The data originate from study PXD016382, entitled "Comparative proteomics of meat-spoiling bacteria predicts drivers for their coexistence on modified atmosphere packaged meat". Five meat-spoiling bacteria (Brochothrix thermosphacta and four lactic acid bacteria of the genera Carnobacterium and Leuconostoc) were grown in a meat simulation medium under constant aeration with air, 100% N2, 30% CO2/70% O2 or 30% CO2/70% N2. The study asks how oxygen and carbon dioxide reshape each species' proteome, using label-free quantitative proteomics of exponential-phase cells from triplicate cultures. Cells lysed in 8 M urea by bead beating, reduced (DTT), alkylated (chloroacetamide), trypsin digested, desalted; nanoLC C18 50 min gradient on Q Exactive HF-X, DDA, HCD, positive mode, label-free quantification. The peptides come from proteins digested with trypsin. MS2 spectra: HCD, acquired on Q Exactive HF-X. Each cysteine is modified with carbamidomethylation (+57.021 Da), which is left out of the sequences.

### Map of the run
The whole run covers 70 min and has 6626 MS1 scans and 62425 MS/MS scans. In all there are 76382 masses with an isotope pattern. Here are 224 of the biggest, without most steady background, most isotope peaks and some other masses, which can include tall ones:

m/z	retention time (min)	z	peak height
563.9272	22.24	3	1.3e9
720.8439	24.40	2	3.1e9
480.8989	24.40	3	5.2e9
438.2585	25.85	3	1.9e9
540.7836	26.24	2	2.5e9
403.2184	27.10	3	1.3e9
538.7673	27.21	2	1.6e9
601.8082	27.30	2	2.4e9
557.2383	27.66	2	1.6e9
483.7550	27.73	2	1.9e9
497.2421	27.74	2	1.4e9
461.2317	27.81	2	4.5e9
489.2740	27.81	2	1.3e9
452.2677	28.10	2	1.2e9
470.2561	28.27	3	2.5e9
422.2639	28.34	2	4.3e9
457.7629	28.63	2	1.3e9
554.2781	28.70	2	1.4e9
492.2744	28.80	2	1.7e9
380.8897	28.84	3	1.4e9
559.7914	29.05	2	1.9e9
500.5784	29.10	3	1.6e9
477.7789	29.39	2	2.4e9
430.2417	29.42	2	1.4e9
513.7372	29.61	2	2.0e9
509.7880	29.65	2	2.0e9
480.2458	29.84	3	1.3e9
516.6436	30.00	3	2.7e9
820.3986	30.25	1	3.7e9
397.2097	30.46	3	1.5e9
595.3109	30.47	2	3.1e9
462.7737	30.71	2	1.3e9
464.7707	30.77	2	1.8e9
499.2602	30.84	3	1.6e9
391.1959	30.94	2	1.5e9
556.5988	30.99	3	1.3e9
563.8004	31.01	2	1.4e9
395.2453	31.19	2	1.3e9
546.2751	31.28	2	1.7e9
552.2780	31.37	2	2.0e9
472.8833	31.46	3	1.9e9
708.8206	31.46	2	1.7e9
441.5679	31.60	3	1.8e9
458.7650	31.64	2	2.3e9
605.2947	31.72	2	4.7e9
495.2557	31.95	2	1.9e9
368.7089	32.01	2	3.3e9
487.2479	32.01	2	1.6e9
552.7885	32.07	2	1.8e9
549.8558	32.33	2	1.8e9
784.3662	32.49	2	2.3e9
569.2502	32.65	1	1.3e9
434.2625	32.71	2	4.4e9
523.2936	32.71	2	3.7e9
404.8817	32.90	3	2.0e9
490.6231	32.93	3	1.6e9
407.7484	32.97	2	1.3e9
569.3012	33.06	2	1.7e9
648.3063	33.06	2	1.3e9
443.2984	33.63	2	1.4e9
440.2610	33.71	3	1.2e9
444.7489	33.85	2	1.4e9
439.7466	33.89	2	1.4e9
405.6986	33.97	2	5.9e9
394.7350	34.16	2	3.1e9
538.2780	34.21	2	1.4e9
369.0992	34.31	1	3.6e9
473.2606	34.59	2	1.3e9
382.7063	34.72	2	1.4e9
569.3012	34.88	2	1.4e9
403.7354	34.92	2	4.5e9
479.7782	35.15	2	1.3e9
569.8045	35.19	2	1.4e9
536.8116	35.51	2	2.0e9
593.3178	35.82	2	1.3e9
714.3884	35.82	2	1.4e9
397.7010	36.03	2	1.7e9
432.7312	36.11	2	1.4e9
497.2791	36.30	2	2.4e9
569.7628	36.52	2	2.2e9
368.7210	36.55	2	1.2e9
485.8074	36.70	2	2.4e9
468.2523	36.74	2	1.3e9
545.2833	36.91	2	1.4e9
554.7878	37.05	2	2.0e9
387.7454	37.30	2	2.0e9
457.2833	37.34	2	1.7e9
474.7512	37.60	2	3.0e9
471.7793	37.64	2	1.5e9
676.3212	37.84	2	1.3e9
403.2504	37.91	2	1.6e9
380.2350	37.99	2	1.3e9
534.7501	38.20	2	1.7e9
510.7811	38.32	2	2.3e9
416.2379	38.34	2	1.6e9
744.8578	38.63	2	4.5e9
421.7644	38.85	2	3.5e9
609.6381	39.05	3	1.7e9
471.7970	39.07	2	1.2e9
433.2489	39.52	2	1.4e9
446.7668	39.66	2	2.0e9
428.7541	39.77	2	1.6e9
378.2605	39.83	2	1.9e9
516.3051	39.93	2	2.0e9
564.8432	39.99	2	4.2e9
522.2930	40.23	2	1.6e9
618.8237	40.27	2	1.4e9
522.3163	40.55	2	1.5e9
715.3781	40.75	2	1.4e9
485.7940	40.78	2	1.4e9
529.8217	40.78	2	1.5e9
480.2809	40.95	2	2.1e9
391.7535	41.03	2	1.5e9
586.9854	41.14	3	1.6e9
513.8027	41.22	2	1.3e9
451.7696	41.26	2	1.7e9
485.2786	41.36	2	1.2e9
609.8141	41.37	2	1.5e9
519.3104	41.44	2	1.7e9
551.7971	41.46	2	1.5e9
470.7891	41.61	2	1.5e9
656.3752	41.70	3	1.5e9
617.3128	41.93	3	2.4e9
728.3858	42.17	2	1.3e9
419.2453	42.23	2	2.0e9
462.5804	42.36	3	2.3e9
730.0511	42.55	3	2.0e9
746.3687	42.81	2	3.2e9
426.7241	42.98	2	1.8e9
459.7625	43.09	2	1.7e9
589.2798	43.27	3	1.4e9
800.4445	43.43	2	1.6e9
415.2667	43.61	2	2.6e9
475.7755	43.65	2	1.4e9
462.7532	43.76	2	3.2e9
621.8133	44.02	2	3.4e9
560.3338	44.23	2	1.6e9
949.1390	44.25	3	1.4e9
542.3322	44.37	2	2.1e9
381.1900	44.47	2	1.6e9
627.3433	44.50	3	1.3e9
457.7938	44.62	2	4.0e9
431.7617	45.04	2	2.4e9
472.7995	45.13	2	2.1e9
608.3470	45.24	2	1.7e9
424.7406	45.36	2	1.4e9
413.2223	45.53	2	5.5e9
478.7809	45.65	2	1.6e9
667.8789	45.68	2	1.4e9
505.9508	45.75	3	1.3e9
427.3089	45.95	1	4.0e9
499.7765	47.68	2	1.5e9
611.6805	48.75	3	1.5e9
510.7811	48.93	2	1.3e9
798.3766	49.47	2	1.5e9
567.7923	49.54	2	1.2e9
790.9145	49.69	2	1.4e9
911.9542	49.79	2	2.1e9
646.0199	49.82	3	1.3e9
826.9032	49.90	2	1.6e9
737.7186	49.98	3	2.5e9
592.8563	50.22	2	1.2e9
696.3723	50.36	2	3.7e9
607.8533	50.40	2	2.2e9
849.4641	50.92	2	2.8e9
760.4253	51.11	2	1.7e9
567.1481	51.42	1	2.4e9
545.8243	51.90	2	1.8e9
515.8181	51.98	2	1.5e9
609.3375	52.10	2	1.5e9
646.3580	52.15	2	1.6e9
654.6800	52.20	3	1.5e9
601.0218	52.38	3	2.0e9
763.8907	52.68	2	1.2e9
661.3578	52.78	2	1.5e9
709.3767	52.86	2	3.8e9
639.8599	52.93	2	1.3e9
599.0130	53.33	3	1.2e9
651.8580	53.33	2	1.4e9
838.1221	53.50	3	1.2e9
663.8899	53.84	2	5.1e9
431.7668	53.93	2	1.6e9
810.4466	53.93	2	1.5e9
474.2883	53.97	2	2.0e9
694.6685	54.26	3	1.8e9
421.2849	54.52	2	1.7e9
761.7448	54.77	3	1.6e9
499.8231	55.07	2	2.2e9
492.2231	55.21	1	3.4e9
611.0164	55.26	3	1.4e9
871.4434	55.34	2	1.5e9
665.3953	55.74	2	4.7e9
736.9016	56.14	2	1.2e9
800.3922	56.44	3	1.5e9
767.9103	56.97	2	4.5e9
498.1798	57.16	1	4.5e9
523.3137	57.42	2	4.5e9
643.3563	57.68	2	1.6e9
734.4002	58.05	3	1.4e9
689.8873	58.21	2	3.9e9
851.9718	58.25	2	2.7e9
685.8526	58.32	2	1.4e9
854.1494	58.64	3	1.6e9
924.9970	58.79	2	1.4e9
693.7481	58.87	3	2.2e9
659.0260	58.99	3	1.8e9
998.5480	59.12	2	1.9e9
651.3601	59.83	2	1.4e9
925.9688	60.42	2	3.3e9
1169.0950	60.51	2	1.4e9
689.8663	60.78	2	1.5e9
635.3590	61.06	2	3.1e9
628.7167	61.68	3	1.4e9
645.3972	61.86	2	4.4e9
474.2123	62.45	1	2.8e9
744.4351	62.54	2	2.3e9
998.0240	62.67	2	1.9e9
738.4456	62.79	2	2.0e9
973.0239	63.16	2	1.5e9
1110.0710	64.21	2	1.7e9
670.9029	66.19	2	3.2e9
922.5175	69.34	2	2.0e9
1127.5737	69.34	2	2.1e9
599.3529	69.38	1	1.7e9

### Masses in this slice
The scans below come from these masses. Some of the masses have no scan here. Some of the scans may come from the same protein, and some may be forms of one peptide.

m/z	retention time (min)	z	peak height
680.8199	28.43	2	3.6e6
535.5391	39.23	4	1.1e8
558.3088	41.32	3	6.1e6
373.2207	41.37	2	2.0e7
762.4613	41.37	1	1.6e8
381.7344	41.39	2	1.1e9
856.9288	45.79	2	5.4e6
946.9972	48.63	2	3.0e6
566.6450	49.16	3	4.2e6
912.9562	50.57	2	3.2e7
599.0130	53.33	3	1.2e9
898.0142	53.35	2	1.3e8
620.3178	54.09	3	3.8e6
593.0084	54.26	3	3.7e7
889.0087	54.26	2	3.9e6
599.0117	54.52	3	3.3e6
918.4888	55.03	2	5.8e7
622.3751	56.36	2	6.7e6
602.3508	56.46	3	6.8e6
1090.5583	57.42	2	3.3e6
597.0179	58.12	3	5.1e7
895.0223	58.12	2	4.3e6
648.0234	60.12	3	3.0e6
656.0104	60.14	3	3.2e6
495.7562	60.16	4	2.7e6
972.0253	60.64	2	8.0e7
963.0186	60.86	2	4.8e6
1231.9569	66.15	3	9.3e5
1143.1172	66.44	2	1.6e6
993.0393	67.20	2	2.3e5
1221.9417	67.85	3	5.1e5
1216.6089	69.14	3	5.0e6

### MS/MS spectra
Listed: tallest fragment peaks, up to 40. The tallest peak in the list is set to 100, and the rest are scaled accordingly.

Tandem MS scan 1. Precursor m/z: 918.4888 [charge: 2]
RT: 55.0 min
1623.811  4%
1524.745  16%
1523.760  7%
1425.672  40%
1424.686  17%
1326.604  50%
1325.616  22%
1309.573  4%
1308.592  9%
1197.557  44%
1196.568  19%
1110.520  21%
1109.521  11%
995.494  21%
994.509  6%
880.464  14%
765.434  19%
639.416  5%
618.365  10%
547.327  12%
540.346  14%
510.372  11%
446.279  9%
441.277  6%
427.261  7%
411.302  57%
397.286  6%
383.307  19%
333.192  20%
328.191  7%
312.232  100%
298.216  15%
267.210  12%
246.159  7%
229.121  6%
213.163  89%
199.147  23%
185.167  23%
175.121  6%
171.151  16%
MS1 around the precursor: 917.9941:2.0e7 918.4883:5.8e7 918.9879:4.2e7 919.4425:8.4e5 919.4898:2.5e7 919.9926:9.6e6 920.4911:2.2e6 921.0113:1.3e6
Fragment matches:
171.151,int. VV-CO
175.121,y(1)
185.167,a(2)
199.147,int. VV
213.163,b(2)
229.121,int. VE
246.159,y(2)
298.216,int. VVV
312.232,b(3)
328.191,int. VVE
333.192,y(3)
383.307,a(4)
411.302,b(4)
427.261,int. VVVE
446.279,y(4)
510.372,b(5)
547.327,y(5)
618.365,y(6)
639.416,b(6)
765.434,y(7)
880.464,y(8)
995.494,y(9)
1110.520,y(10)
1197.557,y(11)
1308.592,y(12)-H2O
1309.573,y(12)-NH3
1326.604,y(12)
1425.672,y(13)
1524.745,y(14)
1623.811,y(15)
Sequence: VLVVVESDN(deam)DFATLSAR, 98%
Protein: Large ribosomal subunit protein uL4 (rplD, A0AAW9JW07)

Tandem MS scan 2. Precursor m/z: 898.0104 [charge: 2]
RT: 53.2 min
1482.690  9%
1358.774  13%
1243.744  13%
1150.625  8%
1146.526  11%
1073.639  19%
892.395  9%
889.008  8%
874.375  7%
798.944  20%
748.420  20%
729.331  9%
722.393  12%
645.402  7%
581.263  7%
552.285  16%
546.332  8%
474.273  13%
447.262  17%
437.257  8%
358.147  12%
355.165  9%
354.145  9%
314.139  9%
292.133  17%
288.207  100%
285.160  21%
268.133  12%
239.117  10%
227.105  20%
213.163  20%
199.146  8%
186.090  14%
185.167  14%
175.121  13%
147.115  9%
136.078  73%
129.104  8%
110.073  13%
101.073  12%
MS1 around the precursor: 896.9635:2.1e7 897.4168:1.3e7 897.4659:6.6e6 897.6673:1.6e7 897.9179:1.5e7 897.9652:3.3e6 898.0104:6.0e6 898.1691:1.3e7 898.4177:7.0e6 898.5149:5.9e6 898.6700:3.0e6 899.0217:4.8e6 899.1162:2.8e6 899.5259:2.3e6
Fragment matches:
110.073,Imm-H
129.104,y(1)-H2O
147.115,y(1)
199.146,b(2)
354.145,int. THD
437.257,b(4)
447.262,y(4)
546.332,y(5)
552.285,b(5)
645.402,y(6)
722.393,b(7)
748.420,y(14)^2+
798.944,y(15)^2+
889.008,parent-H2O^2+
1073.639,y(10)
1150.625,b(11)
1243.744,y(12)
1358.774,y(13)
Sequence: VVTHDGITVLDVVSNVK, 99%
Protein: Large ribosomal subunit protein uL4 (rplD, A0AAW9JW07)

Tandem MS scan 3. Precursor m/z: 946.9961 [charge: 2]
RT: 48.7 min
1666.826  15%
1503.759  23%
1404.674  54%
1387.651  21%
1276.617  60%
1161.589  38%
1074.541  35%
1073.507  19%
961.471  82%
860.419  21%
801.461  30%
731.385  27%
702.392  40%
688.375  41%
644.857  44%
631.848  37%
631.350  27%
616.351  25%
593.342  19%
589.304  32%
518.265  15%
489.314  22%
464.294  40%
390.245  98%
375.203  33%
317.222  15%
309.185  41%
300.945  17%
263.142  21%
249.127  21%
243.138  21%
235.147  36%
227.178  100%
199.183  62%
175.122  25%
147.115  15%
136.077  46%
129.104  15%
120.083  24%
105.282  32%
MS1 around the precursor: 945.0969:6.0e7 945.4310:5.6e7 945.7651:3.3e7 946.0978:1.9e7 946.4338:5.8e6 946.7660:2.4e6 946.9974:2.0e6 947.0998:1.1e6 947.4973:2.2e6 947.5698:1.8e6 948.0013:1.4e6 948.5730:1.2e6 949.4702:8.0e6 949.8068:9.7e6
Fragment matches:
136.077,Imm-Y
175.122,y(1)
199.183,a(2)
227.178,b(2)
235.147,int. YV-CO
263.142,int. YV
375.203,y(3)
390.245,b(3)
489.314,b(4)
616.351,y(5)
731.385,y(6)
860.419,y(7)
961.471,y(8)
1161.589,y(10)
1276.617,y(11)
1387.651,y(12)-NH3
1404.674,y(12)
1503.759,y(13)
1666.826,y(14)
Sequence: IIYVQDSITEDQIAER, 99%
Protein: ABC transporter substrate-binding protein (RAK27_07270, A0AAW9K511)

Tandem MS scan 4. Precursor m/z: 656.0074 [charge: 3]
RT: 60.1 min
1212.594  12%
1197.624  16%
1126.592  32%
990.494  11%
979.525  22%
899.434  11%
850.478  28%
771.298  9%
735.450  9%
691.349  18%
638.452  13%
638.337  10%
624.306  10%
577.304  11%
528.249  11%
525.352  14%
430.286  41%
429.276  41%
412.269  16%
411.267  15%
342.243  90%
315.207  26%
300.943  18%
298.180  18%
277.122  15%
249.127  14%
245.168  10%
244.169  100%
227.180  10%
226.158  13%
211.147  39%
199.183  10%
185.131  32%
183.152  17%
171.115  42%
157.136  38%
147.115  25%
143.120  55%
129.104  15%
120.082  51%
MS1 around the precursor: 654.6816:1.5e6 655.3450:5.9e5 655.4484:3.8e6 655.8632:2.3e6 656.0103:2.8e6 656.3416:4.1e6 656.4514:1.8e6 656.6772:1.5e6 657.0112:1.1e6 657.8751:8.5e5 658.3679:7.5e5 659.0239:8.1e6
Fragment matches:
120.082,Imm-F
129.104,y(1)-H2O
143.120,a(2)
147.115,y(1)
171.115,b(2)
226.158,y(2)-H2O
244.169,y(2)
298.180,y(3)-NH3
315.207,y(3)
528.249,b(5)
577.304,y(5)
624.306,b(6)-NH3
691.349,y(6)
1212.594,y(11)
Sequence: VAENNLIVVDALNFDAPK with an aluminium ion in place of three protons (+23.958 Da) (unlocalised), 40%
Protein: Large ribosomal subunit protein uL4 (rplD, A0AAW9JW07), if the peptide is right

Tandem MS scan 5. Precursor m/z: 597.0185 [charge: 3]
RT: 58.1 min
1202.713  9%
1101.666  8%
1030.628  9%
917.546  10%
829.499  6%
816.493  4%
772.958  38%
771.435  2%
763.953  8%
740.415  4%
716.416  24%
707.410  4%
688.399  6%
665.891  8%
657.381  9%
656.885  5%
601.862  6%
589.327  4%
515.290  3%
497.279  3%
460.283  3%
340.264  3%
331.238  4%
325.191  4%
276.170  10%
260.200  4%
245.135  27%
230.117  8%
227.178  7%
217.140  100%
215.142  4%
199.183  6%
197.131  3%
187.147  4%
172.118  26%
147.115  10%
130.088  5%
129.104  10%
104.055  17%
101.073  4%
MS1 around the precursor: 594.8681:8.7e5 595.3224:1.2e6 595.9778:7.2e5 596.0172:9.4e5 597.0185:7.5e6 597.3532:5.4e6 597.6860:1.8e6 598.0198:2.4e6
Fragment matches:
101.073,Imm-Q
104.055,Imm-M
129.104,y(1)-H2O
130.088,y(1)-NH3
147.115,y(1)
187.147,int. LT-CO
197.131,int. LT-H2O
199.183,int. IL-CO
215.142,int. LT
217.140,a(2)
227.178,int. IL
230.117,int. TQ
245.135,b(2)
260.200,y(2)
331.238,y(3)
460.283,y(4)
589.327,y(5)
601.862,y(11)^2+
656.885,y(12)-H2O^2+
657.381,y(12)-NH3^2+
665.891,y(12)^2+
688.399,y(6)
707.410,y(13)-H2O^2+
716.416,y(13)^2+
763.953,y(14)-H2O^2+
772.958,y(14)^2+
816.493,y(7)
829.499,y(15)^2+
917.546,y(8)
1030.628,y(9)
1101.666,y(10)
1202.713,y(11)
Sequence: MILTQTALTKVEEALK, 99%
Protein: Large ribosomal subunit protein uL4 (rplD, A0AAW9JW07)

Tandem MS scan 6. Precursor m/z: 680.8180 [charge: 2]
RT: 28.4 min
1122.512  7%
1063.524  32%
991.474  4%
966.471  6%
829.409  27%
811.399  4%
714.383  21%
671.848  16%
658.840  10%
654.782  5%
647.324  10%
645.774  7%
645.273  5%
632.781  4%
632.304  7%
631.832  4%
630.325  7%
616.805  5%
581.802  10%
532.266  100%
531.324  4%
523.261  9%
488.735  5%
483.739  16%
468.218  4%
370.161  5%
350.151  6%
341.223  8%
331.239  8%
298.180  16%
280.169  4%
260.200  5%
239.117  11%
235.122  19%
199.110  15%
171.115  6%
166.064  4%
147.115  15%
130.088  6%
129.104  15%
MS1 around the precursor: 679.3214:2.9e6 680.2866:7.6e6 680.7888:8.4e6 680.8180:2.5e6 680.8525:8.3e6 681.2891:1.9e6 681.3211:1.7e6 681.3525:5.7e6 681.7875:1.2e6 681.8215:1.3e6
Fragment matches:
129.104,y(1)-H2O
130.088,y(1)-NH3
147.115,y(1)
239.117,b(2)
370.161,b(3)
647.324,y(6)
991.474,y(9)
1122.512,y(10)
Sequence: THMSAWNTGNNK, 90%
Protein: ABC transporter substrate-binding protein (RAK27_07270, A0AAW9K511)

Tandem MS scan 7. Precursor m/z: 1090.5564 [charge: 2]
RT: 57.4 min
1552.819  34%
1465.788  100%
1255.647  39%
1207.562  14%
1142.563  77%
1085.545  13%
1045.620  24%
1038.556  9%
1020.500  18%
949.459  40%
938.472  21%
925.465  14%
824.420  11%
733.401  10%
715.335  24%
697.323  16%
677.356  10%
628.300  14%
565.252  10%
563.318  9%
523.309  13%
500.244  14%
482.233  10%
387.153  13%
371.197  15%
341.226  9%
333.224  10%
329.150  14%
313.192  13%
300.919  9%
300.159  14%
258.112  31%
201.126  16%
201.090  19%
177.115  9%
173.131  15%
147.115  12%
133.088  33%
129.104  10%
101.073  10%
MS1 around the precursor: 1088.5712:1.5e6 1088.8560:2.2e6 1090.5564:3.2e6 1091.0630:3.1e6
Fragment matches:
101.073,Imm-Q
129.104,y(1)-H2O
147.115,y(1)
201.090,int. EA
258.112,int. EQ
300.159,b(3)
329.150,int. AEQ
371.197,b(4)
482.233,b(5)-H2O
500.244,b(5)
628.300,b(6)
677.356,y(6)
697.323,b(7)-H2O
715.335,b(7)
733.401,y(13)^2+
824.420,y(7)
938.472,y(8)
1038.556,b(10)
1085.545,y(9)
1142.563,y(10)
1255.647,y(11)
1465.788,y(13)
1552.819,y(14)
Sequence: IGEAEQSPILGFNFNTESVK, 90%
Protein: ABC transporter substrate-binding protein (RAK27_07270, A0AAW9K511)

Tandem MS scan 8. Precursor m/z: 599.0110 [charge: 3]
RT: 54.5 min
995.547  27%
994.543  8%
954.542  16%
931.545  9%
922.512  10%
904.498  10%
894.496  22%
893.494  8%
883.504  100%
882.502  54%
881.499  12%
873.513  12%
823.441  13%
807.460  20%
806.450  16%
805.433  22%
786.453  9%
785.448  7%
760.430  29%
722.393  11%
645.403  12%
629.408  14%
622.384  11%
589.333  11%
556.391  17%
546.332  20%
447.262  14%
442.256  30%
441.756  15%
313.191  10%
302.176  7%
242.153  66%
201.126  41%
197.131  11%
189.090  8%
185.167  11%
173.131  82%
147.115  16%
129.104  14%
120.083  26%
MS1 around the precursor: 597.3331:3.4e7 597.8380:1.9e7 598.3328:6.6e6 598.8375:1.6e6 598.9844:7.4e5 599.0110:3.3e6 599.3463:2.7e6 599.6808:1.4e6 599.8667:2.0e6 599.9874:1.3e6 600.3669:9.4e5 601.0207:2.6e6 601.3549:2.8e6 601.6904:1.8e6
The same neutral mass as scan 2, in a different charge state. The peaks in common include that scan's b(7), y(1), y(4), y(5) and y(6).
Fragment matches:
129.104,y(1)-H2O
147.115,y(1)
447.262,y(4)
546.332,y(5)
645.403,y(6)
722.393,b(7)
760.430,y(7)
805.433,b(8)-H2O
823.441,b(8)
873.513,y(8)
904.498,b(9)-H2O
922.512,b(9)
Sequence: VVTHDGITVLDVVSNVK, 99%
Protein: Large ribosomal subunit protein uL4 (rplD, A0AAW9JW07)

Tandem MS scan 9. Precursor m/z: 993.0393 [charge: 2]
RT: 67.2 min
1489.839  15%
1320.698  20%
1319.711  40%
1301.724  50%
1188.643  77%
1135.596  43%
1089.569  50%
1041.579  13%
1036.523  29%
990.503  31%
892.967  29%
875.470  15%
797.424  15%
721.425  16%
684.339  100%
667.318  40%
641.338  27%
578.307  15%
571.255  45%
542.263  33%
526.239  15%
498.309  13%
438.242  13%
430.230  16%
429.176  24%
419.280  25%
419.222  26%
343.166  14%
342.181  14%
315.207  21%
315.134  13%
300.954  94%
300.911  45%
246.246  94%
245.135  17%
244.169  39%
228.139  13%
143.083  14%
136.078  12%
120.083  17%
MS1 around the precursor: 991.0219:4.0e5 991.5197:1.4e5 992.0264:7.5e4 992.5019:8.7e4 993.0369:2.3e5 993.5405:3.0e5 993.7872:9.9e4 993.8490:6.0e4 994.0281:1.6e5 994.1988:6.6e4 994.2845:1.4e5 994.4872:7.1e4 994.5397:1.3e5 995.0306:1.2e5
Fragment matches:
120.083,Imm-F
143.083,b(1)
228.139,int. NL
244.169,y(2)
315.134,int. AEN
315.207,y(3)
342.181,int. NNL
343.166,b(3)
429.176,int. AENN
430.230,y(4)
571.255,b(5)
667.318,b(6)-NH3
684.339,b(6)
797.424,b(7)
875.470,y(8)
990.503,y(9)
1089.569,y(10)
1188.643,y(11)
1301.724,y(12)
Sequence: (carb)-VAENNLIVVDALNFDAPK, 85%
Protein: Large ribosomal subunit protein uL4 (rplD, A0AAW9JW07)

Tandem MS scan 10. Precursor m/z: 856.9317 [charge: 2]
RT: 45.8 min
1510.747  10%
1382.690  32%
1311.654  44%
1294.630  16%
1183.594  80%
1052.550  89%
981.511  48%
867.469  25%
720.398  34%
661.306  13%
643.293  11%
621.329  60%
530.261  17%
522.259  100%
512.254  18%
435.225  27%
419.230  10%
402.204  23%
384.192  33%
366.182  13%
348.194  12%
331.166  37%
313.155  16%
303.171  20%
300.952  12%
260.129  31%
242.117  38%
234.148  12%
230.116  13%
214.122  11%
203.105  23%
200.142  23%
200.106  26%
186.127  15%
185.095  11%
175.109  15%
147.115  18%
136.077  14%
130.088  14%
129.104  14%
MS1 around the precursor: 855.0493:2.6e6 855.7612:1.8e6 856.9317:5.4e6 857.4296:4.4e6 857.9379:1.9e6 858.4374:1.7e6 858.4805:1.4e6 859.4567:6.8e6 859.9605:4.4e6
Fragment matches:
129.104,y(1)-H2O
130.088,y(1)-NH3
147.115,y(1)
175.109,a(2)
185.095,b(2)-H2O
200.106,int. AQ
203.105,b(2)
230.116,int. TGA
234.148,y(2)
242.117,b(3)-H2O
260.129,b(3)
303.171,a(4)
313.155,b(4)-H2O
331.166,b(4)
348.194,y(3)
384.192,b(5)-H2O
402.204,b(5)
435.225,y(4)
512.254,b(6)-H2O
522.259,y(5)
530.261,b(6)
621.329,y(6)
643.293,b(7)-H2O
661.306,b(7)
720.398,y(7)
867.469,y(8)
981.511,y(9)
1052.550,y(10)
1183.594,y(11)
1294.630,y(12)-NH3
1311.654,y(12)
1382.690,y(13)
1510.747,y(15)
Sequence: TTGAAQMANFVVSSNSK, 99%
Protein: ABC transporter substrate-binding protein (RAK27_07270, A0AAW9K511)

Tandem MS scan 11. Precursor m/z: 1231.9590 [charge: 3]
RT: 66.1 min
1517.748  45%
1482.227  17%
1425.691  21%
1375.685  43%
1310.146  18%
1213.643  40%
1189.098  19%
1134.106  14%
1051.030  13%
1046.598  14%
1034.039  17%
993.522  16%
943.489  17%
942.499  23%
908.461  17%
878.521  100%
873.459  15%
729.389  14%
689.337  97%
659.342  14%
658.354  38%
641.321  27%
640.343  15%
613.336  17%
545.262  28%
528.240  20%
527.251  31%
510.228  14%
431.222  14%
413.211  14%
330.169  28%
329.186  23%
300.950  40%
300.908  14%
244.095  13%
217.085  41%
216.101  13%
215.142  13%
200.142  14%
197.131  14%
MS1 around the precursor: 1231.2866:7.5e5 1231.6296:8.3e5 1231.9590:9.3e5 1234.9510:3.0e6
Fragment matches:
197.131,int. IT-H2O
200.142,y(2)-H2O
215.142,int. IT
216.101,int. TN
217.085,b(2)
329.186,int. ITN
330.169,b(3)
413.211,b(4)-H2O
431.222,b(4)
527.251,b(5)-H2O
528.240,b(5)-NH3
545.262,b(5)
640.343,b(6)-H2O
641.321,b(6)-NH3
658.354,b(6)
689.337,y(6)
729.389,b(7)
873.459,y(8)
908.461,y(17)^2+
942.499,b(9)
1051.030,y(20)^2+
1189.098,y(22)^2+
1213.643,y(11)
1310.146,y(24)^2+
1375.685,y(25)^2+
1482.227,y(27)^2+
1517.748,y(28)^2+
Sequence: SEITNIANVMNQYIDGLN(deam)TGTLDPDKAIPEMNAK isolated at M+2, 90%
Protein: ABC transporter substrate-binding protein (RAK27_07270, A0AAW9K511)

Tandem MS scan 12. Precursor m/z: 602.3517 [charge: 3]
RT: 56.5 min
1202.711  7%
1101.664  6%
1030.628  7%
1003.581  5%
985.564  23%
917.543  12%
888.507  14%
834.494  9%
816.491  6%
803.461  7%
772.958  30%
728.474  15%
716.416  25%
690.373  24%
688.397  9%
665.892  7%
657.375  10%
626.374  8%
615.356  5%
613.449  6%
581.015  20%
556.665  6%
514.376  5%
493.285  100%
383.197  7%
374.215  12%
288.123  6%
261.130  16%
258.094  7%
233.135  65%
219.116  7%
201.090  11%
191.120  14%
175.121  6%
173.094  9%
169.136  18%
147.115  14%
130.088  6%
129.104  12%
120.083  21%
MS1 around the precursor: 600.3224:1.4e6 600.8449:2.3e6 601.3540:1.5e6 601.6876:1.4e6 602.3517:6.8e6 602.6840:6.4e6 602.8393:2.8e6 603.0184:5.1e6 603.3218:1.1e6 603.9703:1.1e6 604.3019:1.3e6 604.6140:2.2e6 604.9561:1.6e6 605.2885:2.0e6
Relative to scan 5, this peptide measures about 16.00 Da heavier. Recurring here: that scan's y(7), y(8), y(9), y(10), y(11), y(12)^2+, y(13)^2+ and y(14)^2+. Moved by the same mass: that scan's b(2) to 261.130.
Fragment matches:
129.104,y(1)-H2O
130.088,y(1)-NH3
147.115,y(1)
233.135,a(2)
261.130,b(2)
374.215,b(3)
581.015,parent-CH4SO^3+
657.375,y(12)-NH3^2+
665.892,y(12)^2+
688.397,y(6)
716.416,y(13)^2+
772.958,y(14)^2+
816.491,y(7)
917.543,y(8)
1030.628,y(9)
1101.664,y(10)
1202.711,y(11)
Sequence: M(ox)ILTQTALTKVEEALK, 99%
Protein: Large ribosomal subunit protein uL4 (rplD, A0AAW9JW07)
Likely interfering peptide: FAPCDVLIIR, charge 2, m/z 602.34; its peaks: y(1) 175.121, b(2) 219.116, y(4) 514.376, y(5) 613.449, y(6) 728.474, y(7) 888.507, y(8) 985.564

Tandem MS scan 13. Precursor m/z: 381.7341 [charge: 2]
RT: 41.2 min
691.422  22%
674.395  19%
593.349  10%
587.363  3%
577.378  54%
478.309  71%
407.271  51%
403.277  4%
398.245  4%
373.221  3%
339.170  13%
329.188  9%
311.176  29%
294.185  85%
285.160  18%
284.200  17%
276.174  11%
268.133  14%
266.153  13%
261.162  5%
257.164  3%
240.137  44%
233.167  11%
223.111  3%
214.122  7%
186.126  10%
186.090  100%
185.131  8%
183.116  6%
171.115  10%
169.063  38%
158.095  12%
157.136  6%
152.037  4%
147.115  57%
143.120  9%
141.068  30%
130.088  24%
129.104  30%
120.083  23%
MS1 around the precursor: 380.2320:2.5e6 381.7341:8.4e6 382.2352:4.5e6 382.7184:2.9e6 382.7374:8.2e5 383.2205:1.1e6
Fragment matches:
120.083,Imm-F
129.104,y(1)-H2O
130.088,y(1)-NH3
143.120,int. VA-CO
147.115,y(1)
157.136,int. AL-CO
158.095,a(2)
169.063,b(2)-NH3
171.115,int. VA
185.131,int. AL
186.090,b(2)
186.126,int. NV-CO
214.122,int. NV
233.167,int. LF-CO
257.164,a(3)
261.162,int. LF
268.133,b(3)-NH3
276.174,y(2)-H2O
284.200,int. VAL
285.160,b(3)
294.185,y(2)
339.170,b(4)-NH3
373.221,parent-NH3^2+
398.245,int. NVAL
407.271,y(3)
478.309,y(4)
577.378,y(5)
674.395,y(6)-NH3
691.422,y(6)
Sequence: ANVALFK, 99%
Protein: Large ribosomal subunit protein uL4 (rplD, A0AAW9JW07)

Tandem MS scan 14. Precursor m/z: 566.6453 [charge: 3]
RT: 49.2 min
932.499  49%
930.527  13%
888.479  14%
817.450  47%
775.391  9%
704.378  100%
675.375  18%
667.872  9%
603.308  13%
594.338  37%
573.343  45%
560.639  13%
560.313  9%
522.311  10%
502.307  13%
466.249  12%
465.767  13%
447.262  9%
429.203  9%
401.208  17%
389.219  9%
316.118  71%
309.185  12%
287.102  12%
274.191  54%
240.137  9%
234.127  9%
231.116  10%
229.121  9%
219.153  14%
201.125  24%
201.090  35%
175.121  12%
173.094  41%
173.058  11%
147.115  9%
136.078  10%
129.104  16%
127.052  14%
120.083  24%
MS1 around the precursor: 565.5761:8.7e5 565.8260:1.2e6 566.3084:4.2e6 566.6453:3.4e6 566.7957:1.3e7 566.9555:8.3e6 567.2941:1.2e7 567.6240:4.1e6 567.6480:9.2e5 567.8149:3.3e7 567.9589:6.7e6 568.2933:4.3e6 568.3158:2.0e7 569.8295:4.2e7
Fragment matches:
120.083,Imm-F
129.104,y(1)-H2O
136.078,Imm-Y
147.115,y(1)
389.219,b(3)
447.262,y(4)
675.375,y(6)
Sequence: QFLDKYNLDISNVK isolated at M+1, 35%
Protein: ABC transporter substrate-binding protein (RAK27_07270, A0AAW9K511), if the peptide is right

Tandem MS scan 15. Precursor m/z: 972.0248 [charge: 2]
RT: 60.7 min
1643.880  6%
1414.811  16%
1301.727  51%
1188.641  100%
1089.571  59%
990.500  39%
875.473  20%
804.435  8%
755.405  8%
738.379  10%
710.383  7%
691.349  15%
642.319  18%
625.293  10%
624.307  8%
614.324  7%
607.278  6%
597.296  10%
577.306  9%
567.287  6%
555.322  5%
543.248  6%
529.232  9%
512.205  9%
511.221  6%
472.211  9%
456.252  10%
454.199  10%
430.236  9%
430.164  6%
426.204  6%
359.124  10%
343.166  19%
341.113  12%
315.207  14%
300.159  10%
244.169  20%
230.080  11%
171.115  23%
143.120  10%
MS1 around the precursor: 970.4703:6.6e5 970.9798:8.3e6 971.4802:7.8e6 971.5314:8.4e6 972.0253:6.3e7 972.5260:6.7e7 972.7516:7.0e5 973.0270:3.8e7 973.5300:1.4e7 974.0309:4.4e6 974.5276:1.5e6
Compared with scan 9, the neutral mass is about 42.03 Da lighter. Shared peaks include scan 9's y(2), y(3), y(4), y(8), y(9), y(10), y(11) and y(12). Shifted by that mass: that scan's b(5) to 529.232, b(6) to 642.319, b(7) to 755.405.
Fragment matches:
143.120,a(2)
171.115,b(2)
230.080,int. N(deam)N
244.169,y(2)
300.159,b(3)
315.207,y(3)
341.113,int. EN(deam)N-H2O
343.166,int. N(deam)NL
359.124,int. EN(deam)N
430.164,int. AEN(deam)N
430.236,y(4)
456.252,int. N(deam)NLI
472.211,int. EN(deam)NL
511.221,b(5)-H2O
512.205,b(5)-NH3
529.232,b(5)
577.306,y(5)
614.324,a(6)
624.307,b(6)-H2O
625.293,b(6)-NH3
642.319,b(6)
691.349,y(6)
738.379,b(7)-NH3
755.405,b(7)
804.435,y(7)
875.473,y(8)
990.500,y(9)
1089.571,y(10)
1188.641,y(11)
1301.727,y(12)
1414.811,y(13)
1643.880,y(15)
Sequence: VAEN(deam)NLIVVDALNFDAPK, 70%; else VAENN(deam)LIVVDALNFDAPK, 30%
The doubt is over which residue is modified.
Protein: Large ribosomal subunit protein uL4 (rplD, A0AAW9JW07)

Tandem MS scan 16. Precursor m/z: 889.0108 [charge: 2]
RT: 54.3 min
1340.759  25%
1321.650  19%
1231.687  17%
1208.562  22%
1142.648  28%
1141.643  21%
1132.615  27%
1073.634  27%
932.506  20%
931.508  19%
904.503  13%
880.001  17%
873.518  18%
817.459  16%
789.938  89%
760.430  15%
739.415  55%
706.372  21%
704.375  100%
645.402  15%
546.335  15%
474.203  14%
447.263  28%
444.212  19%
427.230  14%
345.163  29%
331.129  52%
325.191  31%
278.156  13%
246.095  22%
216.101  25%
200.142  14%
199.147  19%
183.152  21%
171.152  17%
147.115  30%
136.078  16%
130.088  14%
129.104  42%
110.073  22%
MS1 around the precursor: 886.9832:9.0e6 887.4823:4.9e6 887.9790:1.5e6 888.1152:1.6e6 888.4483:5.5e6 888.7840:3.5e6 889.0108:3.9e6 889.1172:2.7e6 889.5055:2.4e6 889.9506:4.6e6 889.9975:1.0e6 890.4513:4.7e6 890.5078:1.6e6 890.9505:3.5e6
Relative to scan 2, this peptide measures about 18.00 Da lighter. Recurring here: that scan's b(2), y(1), y(4), y(5), y(6) and y(10). Moved by the same mass, divided by the ion's charge: that scan's b(11) to 1132.615, y(13) to 1340.759, y(14)^2+ to 739.415, y(15)^2+ to 789.938.
Fragment matches:
110.073,Imm-H
129.104,y(1)-H2O
130.088,y(1)-NH3
147.115,y(1)
171.152,a(2)
199.147,b(2)
447.263,y(4)
546.335,y(5)
645.402,y(6)
704.375,b(7)
739.415,y(14)^2+
760.430,y(7)
789.938,y(15)^2+
873.518,y(8)
880.001,parent-H2O^2+
904.503,b(9)
1073.634,y(10)
1132.615,b(11)
1231.687,b(12)
1340.759,y(13)
Sequence: VVTHD(-h2o)GITVLDVVSNVK, 85%
Protein: Large ribosomal subunit protein uL4 (rplD, A0AAW9JW07)

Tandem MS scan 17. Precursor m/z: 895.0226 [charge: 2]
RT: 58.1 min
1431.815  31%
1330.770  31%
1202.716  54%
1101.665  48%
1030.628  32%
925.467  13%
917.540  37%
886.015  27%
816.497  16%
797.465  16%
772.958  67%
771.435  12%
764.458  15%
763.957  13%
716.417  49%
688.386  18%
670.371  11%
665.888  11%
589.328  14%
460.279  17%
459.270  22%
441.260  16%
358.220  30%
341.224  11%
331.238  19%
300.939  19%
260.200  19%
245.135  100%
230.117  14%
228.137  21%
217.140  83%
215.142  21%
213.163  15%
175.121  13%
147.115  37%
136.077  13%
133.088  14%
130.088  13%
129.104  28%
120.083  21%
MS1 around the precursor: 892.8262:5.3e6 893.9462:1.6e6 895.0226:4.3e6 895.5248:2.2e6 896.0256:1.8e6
Same neutral mass as scan 5, at another charge and at about the same time. Shared peaks include that scan's y(7), y(8), y(9), y(10), y(11), y(12)^2+, y(13)^2+ and y(14)^2+.
Fragment matches:
129.104,y(1)-H2O
130.088,y(1)-NH3
147.115,y(1)
215.142,int. LT
217.140,a(2)
230.117,int. TQ
245.135,b(2)
260.200,y(2)
331.238,y(3)
358.220,b(3)
441.260,b(4)-H2O
459.270,b(4)
460.279,y(4)
589.328,y(5)
665.888,y(12)^2+
670.371,b(6)-H2O
688.386,b(6)
716.417,y(13)^2+
763.957,y(14)-H2O^2+
764.458,y(14)-H2O^2+ isotope
772.958,y(14)^2+
816.497,y(7)
886.015,parent-H2O^2+
917.540,y(8)
1030.628,y(9)
1101.665,y(10)
1202.716,y(11)
1330.770,y(12)
1431.815,y(13)
Sequence: MILTQTALTKVEEALK, 99%
Protein: Large ribosomal subunit protein uL4 (rplD, A0AAW9JW07)

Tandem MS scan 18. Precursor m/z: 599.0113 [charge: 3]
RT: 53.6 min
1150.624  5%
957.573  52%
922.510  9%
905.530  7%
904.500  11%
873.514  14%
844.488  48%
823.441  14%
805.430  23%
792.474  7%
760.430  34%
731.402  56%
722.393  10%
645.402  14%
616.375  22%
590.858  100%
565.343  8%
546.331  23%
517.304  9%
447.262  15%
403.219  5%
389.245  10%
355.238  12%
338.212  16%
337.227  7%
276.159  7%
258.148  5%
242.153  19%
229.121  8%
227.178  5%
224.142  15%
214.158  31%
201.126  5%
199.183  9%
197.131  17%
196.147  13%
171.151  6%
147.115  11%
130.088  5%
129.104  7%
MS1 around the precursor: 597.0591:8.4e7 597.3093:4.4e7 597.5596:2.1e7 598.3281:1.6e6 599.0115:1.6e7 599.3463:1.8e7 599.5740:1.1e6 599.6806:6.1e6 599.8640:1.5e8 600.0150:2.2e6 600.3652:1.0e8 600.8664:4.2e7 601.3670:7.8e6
The same precursor as scan 8. The peaks in common include that scan's b(8), b(9), y(1), y(4), y(5), y(6), y(7) and y(8).
Fragment matches:
129.104,y(1)-H2O
130.088,y(1)-NH3
147.115,y(1)
171.151,a(2)
403.219,b(8)-H2O^2+
447.262,y(4)
546.331,y(5)
645.402,y(6)
722.393,b(7)
760.430,y(7)
805.430,b(8)-H2O
823.441,b(8)
873.514,y(8)
904.500,b(9)-H2O
922.510,b(9)
1150.624,b(11)
Sequence: VVTHDGITVLDVVSNVK, 99%
Protein: Large ribosomal subunit protein uL4 (rplD, A0AAW9JW07)
Likely interfering peptide: QLLLDVQLEK, charge 2, m/z 599.86; its peaks: b(2) 242.153, y(2) 276.159, b(3) 355.238, y(3) 389.245, y(4) 517.304, y(5) 616.375, y(6) 731.402, y(7) 844.488, y(8) 957.573

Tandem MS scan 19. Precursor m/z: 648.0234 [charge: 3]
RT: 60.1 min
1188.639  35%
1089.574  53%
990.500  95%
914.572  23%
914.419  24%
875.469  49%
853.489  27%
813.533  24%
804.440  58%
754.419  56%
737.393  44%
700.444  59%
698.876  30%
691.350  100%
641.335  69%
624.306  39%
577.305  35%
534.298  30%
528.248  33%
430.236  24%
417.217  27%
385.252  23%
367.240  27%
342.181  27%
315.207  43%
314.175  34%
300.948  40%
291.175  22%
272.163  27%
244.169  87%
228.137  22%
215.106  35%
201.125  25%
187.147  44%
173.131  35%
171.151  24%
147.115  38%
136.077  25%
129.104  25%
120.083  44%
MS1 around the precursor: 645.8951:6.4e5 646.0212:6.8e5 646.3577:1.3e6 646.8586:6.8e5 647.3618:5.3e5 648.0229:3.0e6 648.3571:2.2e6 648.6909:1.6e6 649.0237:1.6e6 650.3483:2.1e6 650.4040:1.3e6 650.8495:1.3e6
Compared with scan 9, the neutral mass is about 43.02 Da lighter. The peaks in common include that scan's y(2), y(3), y(4), y(8), y(9), y(10) and y(11). Shifted by that mass: that scan's b(5) to 528.248, b(6) to 641.335, b(7) to 754.419.
Fragment matches:
120.083,Imm-F
129.104,y(1)-H2O
147.115,y(1)
215.106,int. VD
228.137,int. NL
244.169,y(2)
272.163,a(3)
314.175,int. VVD
315.207,y(3)
342.181,int. NNL
430.236,y(4)
528.248,b(5)
577.305,y(5)
624.306,b(6)-NH3
641.335,b(6)
691.350,y(6)
737.393,b(7)-NH3
754.419,b(7)
804.440,y(7)
853.489,b(8)
875.469,y(8)
990.500,y(9)
1089.574,y(10)
1188.639,y(11)
Sequence: VAENNLIVVDALNFDAPK, 99%
Protein: Large ribosomal subunit protein uL4 (rplD, A0AAW9JW07)

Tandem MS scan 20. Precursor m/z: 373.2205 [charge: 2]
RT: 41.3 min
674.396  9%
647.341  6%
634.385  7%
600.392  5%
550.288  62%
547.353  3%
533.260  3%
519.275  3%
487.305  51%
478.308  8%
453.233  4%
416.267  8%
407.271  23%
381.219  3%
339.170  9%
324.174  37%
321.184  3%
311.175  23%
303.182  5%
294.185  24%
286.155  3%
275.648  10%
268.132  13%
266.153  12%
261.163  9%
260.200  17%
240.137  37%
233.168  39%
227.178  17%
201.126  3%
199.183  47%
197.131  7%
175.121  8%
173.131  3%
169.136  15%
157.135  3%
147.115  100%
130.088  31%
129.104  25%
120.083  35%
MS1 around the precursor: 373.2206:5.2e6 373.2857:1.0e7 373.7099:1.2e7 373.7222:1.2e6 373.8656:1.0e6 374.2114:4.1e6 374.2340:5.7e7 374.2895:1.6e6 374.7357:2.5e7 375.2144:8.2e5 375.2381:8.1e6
Relative to scan 13, the neutral mass is about 17.03 Da lighter. Recurring here: that scan's y(1), y(2), y(3) and y(4). Moved by the same mass: scan 13's b(3) to 268.132, y(6) to 674.396.
Fragment matches:
120.083,Imm-F
129.104,y(1)-H2O
130.088,y(1)-NH3
147.115,y(1)
240.137,a(3)
268.132,b(3)
294.185,y(2)
311.175,a(4)
339.170,b(4)
381.219,int. N(-nh3)VAL
407.271,y(3)
478.308,y(4)
674.396,y(6)
Sequence: AN(-nh3)VALFK, 70%
Protein: Large ribosomal subunit protein uL4 (rplD, A0AAW9JW07), if the peptide is right

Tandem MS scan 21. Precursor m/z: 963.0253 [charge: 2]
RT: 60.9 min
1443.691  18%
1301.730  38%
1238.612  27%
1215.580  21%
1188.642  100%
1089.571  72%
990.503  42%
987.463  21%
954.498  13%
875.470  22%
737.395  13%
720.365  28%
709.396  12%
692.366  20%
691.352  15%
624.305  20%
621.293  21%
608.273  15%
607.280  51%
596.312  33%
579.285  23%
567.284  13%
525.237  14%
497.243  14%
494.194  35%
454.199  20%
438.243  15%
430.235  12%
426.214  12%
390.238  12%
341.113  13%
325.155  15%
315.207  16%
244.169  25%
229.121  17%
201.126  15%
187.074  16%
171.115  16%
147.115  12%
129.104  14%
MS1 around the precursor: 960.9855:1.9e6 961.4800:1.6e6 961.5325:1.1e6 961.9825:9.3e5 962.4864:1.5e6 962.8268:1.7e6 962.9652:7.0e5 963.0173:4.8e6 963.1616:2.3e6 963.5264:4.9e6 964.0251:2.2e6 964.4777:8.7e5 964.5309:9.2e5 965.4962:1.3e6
Fragment matches:
129.104,y(1)-H2O
147.115,y(1)
171.115,b(2)
187.074,int. DA
244.169,y(2)
315.207,y(3)
325.155,int. N(-nh3)NL
341.113,int. EN(-nh3)N
430.235,y(4)
438.243,int. N(-nh3)NLI
454.199,int. EN(-nh3)NL
494.194,b(5)-NH3
596.312,a(6)
607.280,b(6)-NH3
624.305,b(6)
691.352,y(6)
709.396,a(7)
720.365,b(7)-NH3
737.395,b(7)
875.470,y(8)
954.498,parent-NH3^2+
990.503,y(9)
1089.571,y(10)
1188.642,y(11)
1301.730,y(12)
Sequence: VAEN(-nh3)NLIVVDALNFDAPK, 20%; else VAENN(-nh3)LIVVDALNFDAPK, 20%
The doubt is over which residue is modified.
Protein: Large ribosomal subunit protein uL4 (rplD, A0AAW9JW07), if the peptide is right

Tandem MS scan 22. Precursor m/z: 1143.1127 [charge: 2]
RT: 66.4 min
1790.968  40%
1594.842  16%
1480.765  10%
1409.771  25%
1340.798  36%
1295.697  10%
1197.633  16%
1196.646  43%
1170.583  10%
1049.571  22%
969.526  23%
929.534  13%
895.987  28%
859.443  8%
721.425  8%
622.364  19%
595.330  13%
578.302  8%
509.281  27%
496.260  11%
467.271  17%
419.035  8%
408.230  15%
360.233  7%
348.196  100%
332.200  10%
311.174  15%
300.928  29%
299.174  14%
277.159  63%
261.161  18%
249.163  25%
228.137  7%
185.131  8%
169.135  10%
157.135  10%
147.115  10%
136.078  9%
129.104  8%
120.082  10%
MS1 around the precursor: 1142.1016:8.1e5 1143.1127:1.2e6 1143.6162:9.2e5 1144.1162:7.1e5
Fragment matches:
120.082,Imm-F
129.104,y(1)-H2O
136.078,Imm-Y
147.115,y(1)
228.137,int. QV
249.163,a(2)
261.161,y(2)
277.159,b(2)
311.174,int. PVN
348.196,b(3)
408.230,y(3)
496.260,int. PVNAN
509.281,y(4)
595.330,int. PVNANV
622.364,y(5)
721.425,y(6)
859.443,b(8)-NH3
895.987,y(16)^2+
969.526,y(17)^2+
1049.571,y(9)
1196.646,y(10)
1409.771,y(12)
1594.842,y(14)
1790.968,y(16)
Sequence: LYAFPVNANVFAEQVLTFNK, 99%
Protein: ABC transporter substrate-binding protein (RAK27_07270, A0AAW9K511)

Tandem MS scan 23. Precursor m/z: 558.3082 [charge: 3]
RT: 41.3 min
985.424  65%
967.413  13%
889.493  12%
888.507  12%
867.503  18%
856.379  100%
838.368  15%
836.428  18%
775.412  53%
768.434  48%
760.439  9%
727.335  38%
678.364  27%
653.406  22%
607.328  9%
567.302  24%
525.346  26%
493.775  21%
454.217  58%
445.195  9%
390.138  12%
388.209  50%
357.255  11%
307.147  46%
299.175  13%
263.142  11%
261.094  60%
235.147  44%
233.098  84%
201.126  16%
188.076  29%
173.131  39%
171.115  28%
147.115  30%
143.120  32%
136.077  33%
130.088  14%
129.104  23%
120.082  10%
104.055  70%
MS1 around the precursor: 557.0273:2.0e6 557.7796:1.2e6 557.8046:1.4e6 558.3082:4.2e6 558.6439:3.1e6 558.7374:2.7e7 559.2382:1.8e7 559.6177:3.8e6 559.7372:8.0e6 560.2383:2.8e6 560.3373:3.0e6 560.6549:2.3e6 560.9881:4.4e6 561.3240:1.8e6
Fragment matches:
120.082,Imm-F
130.088,y(1)-NH3
147.115,y(1)
607.328,y(6)
678.364,y(7)
888.507,y(9)
Sequence: EKEPTVTPLAAGQGFK, 80%; else EKEPTVTLPAAGQGFK, 5%
The order of two neighbouring residues is in doubt.
Protein: ABC transporter substrate-binding protein (RAK27_07270, A0AAW9K511), if the peptide is right

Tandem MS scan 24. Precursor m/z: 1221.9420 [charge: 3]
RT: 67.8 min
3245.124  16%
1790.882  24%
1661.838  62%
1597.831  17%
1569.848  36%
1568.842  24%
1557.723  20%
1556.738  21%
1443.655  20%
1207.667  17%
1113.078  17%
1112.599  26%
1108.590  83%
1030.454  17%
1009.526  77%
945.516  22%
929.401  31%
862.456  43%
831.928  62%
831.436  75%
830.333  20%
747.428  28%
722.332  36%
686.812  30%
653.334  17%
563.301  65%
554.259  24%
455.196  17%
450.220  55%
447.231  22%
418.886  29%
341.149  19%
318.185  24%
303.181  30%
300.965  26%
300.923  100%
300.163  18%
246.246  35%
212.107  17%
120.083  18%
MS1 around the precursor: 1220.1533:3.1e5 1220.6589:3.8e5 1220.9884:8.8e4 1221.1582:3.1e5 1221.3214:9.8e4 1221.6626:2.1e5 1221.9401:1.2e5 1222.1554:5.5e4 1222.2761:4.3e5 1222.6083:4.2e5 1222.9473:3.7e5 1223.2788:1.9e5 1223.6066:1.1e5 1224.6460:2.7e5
Fragment matches:
120.083,Imm-F
212.107,int. PN
303.181,y(2)
318.185,int. IFG
341.149,int. EPN
447.231,int. DAIF
450.220,y(3)
455.196,int. PNEN
554.259,int. PNENV
563.301,y(4)
653.334,int. PNENVV
747.428,y(6)
830.333,b(8)
831.436,y(14)^2+
862.456,y(7)
929.401,b(9)
1009.526,y(8)
1030.454,b(10)
1108.590,y(9)
1207.667,y(10)
1443.655,b(14)
1556.738,b(15)
1661.838,y(14)
1790.882,y(15)
Sequence: QDGTQNGEVTLNDAIFGIEPNENVVFDAIIM(ox)QR, 90%
Protein: Large ribosomal subunit protein uL4 (rplD, A0AAW9JW07)

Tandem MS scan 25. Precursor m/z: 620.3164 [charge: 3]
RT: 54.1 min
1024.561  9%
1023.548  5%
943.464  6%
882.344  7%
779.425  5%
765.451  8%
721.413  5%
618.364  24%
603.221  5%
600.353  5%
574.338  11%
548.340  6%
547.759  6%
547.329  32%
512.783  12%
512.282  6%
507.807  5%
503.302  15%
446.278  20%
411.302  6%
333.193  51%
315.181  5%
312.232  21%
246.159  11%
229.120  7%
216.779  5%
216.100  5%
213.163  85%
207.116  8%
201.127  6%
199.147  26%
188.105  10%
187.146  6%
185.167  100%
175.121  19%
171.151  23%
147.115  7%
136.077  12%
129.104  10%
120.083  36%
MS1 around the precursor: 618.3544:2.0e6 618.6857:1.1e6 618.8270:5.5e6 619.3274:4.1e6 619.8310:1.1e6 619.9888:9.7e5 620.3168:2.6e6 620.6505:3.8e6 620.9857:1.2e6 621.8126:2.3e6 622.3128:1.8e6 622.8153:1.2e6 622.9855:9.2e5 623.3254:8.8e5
Relative to scan 1, this peptide measures about 22.96 Da heavier. Recurring here: that scan's b(3), b(4), y(1), y(2), y(3), y(4), y(5) and y(6).
Fragment matches:
120.083,Imm-F
171.151,int. VV-CO
175.121,y(1)
185.167,a(2)
199.147,int. VV
201.127,int. LS
213.163,b(2)
246.159,y(2)
312.232,b(3)
315.181,y(3)-H2O
333.193,y(3)
411.302,b(4)
446.278,y(4)
547.329,y(5)
600.353,y(6)-H2O
618.364,y(6)
Sequence: VLVVVESDNDFATLSAR, carrying an aluminium ion in place of three protons (+23.958 Da) at an undetermined site, 90%
Protein: Large ribosomal subunit protein uL4 (rplD, A0AAW9JW07)

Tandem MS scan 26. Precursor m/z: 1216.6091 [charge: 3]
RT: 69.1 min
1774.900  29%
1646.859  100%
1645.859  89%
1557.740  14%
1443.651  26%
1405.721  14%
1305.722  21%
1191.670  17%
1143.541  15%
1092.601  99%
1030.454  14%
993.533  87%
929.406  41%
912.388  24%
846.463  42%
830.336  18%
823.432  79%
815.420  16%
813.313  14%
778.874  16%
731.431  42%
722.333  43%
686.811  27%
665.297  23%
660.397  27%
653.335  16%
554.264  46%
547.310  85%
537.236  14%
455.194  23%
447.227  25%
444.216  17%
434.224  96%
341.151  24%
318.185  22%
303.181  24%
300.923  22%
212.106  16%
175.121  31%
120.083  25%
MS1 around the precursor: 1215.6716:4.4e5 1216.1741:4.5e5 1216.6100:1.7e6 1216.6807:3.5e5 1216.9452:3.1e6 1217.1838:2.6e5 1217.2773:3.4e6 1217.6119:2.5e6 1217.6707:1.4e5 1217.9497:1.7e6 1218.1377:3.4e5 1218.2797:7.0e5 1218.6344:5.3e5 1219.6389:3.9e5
Relative to scan 24, the neutral mass is about 16.00 Da lighter. Recurring here: scan 24's b(8), b(9), b(10), b(14) and y(2). Moved by the same mass: that scan's y(3) to 434.224, y(4) to 547.310, y(6) to 731.431, y(7) to 846.463, y(8) to 993.533.
Fragment matches:
120.083,Imm-F
175.121,y(1)
212.106,int. PN
303.181,y(2)
318.185,int. IFG
341.151,int. EPN
434.224,y(3)
444.216,int. TLND
447.227,int. DAIF
455.194,int. PNEN
547.310,y(4)
554.264,int. PNENV
653.335,int. PNENVV
660.397,y(5)
731.431,y(6)
813.313,b(8)-NH3
823.432,y(14)^2+
830.336,b(8)
846.463,y(7)
912.388,b(9)-NH3
929.406,b(9)
993.533,y(8)
1030.454,b(10)
1092.601,y(9)
1143.541,b(11)
1191.670,y(10)
1305.722,y(11)
1443.651,b(14)
1645.859,y(14)
1646.859,y(14) isotope
1774.900,y(15)
Sequence: QDGTQNGEVTLNDAIFGIEPNENVVFDAIIMQR, 99%
Protein: Large ribosomal subunit protein uL4 (rplD, A0AAW9JW07)

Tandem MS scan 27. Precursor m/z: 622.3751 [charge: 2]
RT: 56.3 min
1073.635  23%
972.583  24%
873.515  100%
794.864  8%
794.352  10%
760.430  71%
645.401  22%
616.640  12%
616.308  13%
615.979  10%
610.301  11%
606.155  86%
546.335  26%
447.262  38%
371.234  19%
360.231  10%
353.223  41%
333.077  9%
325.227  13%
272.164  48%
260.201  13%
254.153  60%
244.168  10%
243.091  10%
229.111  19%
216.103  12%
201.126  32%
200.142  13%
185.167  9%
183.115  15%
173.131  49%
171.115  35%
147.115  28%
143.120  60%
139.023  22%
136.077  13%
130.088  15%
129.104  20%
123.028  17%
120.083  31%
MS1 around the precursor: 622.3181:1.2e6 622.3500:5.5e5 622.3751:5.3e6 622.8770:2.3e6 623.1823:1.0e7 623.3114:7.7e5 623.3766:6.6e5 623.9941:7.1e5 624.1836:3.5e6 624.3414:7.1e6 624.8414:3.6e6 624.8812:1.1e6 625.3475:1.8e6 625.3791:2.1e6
Compared with scan 2, this peptide measures about 551.27 Da lighter. The peaks in common include scan 2's y(1), y(4), y(5), y(6) and y(10).
Fragment matches:
129.104,y(1)-H2O
130.088,y(1)-NH3
143.120,a(2)
147.115,y(1)
171.115,b(2)
173.131,int. TV-CO
183.115,int. TV-H2O
201.126,int. TV
244.168,a(3)
254.153,b(3)-H2O
272.164,b(3)
353.223,b(4)-H2O
360.231,y(3)
371.234,b(4)
447.262,y(4)
546.335,y(5)
645.401,y(6)
760.430,y(7)
873.515,y(8)
972.583,y(9)
1073.635,y(10)
Sequence: GITVLDVVSNVK, 99%
Protein: Large ribosomal subunit protein uL4 (rplD, A0AAW9JW07)

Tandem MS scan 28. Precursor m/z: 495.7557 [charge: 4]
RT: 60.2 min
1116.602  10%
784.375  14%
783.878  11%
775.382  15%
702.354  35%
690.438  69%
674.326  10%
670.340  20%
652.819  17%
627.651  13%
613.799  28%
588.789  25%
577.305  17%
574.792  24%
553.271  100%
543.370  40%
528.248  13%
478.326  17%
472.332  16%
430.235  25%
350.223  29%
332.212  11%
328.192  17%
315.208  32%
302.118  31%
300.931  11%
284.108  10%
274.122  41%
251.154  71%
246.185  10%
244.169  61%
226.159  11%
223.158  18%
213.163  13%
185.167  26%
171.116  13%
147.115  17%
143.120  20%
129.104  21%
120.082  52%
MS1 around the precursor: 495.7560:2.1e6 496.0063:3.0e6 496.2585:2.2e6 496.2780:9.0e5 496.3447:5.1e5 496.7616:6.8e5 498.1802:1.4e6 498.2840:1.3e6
Against scan 19, the neutral mass is about 37.95 Da heavier. Recurring here: scan 19's b(5), y(1), y(2), y(3), y(4) and y(5).
Fragment matches:
120.082,Imm-F
129.104,y(1)-H2O
143.120,a(2)
147.115,y(1)
171.116,b(2)
226.159,y(2)-H2O
244.169,y(2)
315.208,y(3)
430.235,y(4)
528.248,b(5)
577.305,y(5)
613.799,y(11)^2+
670.340,y(12)^2+
674.326,y(6)-NH3
Sequence: VAENNLIVVDALNFDAPK with a calcium ion in place of two protons (+37.947 Da); the site is not settled, 90%
Protein: Large ribosomal subunit protein uL4 (rplD, A0AAW9JW07)

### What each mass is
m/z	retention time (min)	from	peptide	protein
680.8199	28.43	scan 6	THMSAWNTGNNK	ABC transporter substrate-binding protein (A0AAW9K511)
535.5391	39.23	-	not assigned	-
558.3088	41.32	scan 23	EKEPTVTPLAAGQGFK (uncertain)	ABC transporter substrate-binding protein (A0AAW9K511), if the peptide is right
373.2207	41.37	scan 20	AN(-nh3)VALFK (uncertain)	rplD, if the peptide is right
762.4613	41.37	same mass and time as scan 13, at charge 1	ANVALFK	rplD
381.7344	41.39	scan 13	ANVALFK	rplD
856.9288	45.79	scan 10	TTGAAQMANFVVSSNSK	ABC transporter substrate-binding protein (A0AAW9K511)
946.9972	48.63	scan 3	IIYVQDSITEDQIAER	ABC transporter substrate-binding protein (A0AAW9K511)
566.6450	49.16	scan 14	QFLDKYNLDISNVK isolated at M+1 (only a guess)	ABC transporter substrate-binding protein (A0AAW9K511), if the peptide is right
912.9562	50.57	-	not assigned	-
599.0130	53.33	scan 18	VVTHDGITVLDVVSNVK	rplD
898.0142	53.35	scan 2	VVTHDGITVLDVVSNVK	rplD
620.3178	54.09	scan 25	VLVVVESDNDFATLSAR with an aluminium ion in place of three protons (+23.958 Da) (unlocalised)	rplD
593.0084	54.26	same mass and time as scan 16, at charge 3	VVTHD(-h2o)GITVLDVVSNVK	rplD
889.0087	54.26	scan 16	VVTHD(-h2o)GITVLDVVSNVK	rplD
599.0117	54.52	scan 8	VVTHDGITVLDVVSNVK	rplD
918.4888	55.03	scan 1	VLVVVESDN(deam)DFATLSAR	rplD
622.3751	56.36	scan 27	GITVLDVVSNVK	rplD
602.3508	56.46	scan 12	M(ox)ILTQTALTKVEEALK	rplD
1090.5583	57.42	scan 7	IGEAEQSPILGFNFNTESVK	ABC transporter substrate-binding protein (A0AAW9K511)
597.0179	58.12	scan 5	MILTQTALTKVEEALK	rplD
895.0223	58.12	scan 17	MILTQTALTKVEEALK	rplD
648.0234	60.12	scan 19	VAENNLIVVDALNFDAPK	rplD
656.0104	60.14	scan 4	VAENNLIVVDALNFDAPK and an aluminium ion in place of three protons (+23.958 Da), position not fixed by the fragments (only a guess)	rplD, if the peptide is right
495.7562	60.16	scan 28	VAENNLIVVDALNFDAPK with a calcium ion in place of two protons (+37.947 Da); the site is not settled	rplD
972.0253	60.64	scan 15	VAEN(deam)NLIVVDALNFDAPK (site uncertain)	rplD
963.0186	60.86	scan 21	VAEN(-nh3)NLIVVDALNFDAPK (only a guess)	rplD, if the peptide is right
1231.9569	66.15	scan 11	SEITNIANVMNQYIDGLN(deam)TGTLDPDKAIPEMNAK isolated at M+2	ABC transporter substrate-binding protein (A0AAW9K511)
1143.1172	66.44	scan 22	LYAFPVNANVFAEQVLTFNK	ABC transporter substrate-binding protein (A0AAW9K511)
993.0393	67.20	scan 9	(carb)-VAENNLIVVDALNFDAPK	rplD
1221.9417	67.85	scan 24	QDGTQNGEVTLNDAIFGIEPNENVVFDAIIM(ox)QR	rplD
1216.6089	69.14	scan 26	QDGTQNGEVTLNDAIFGIEPNENVVFDAIIMQR	rplD

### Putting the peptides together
- Scans 1, 2, 5, 8, 9, 12, 13, 15, 16, 17, 18, 19, 24, 25, 26, 27 and 28: 7 peptides of Large ribosomal subunit protein uL4 (rplD, A0AAW9JW07). These scans cover residues 2-41, 118-135, 152-168 and 175-207 of its 207 residues. Scans 4, 20 and 21 may belong here too.
- Scans 3, 6, 7, 10, 11 and 22: 6 peptides of ABC transporter substrate-binding protein (RAK27_07270, A0AAW9K511). These scans cover residues 151-170, 318-334, 383-410 and 414-467 of its 490 residues. Scans 14 and 23 may belong here too.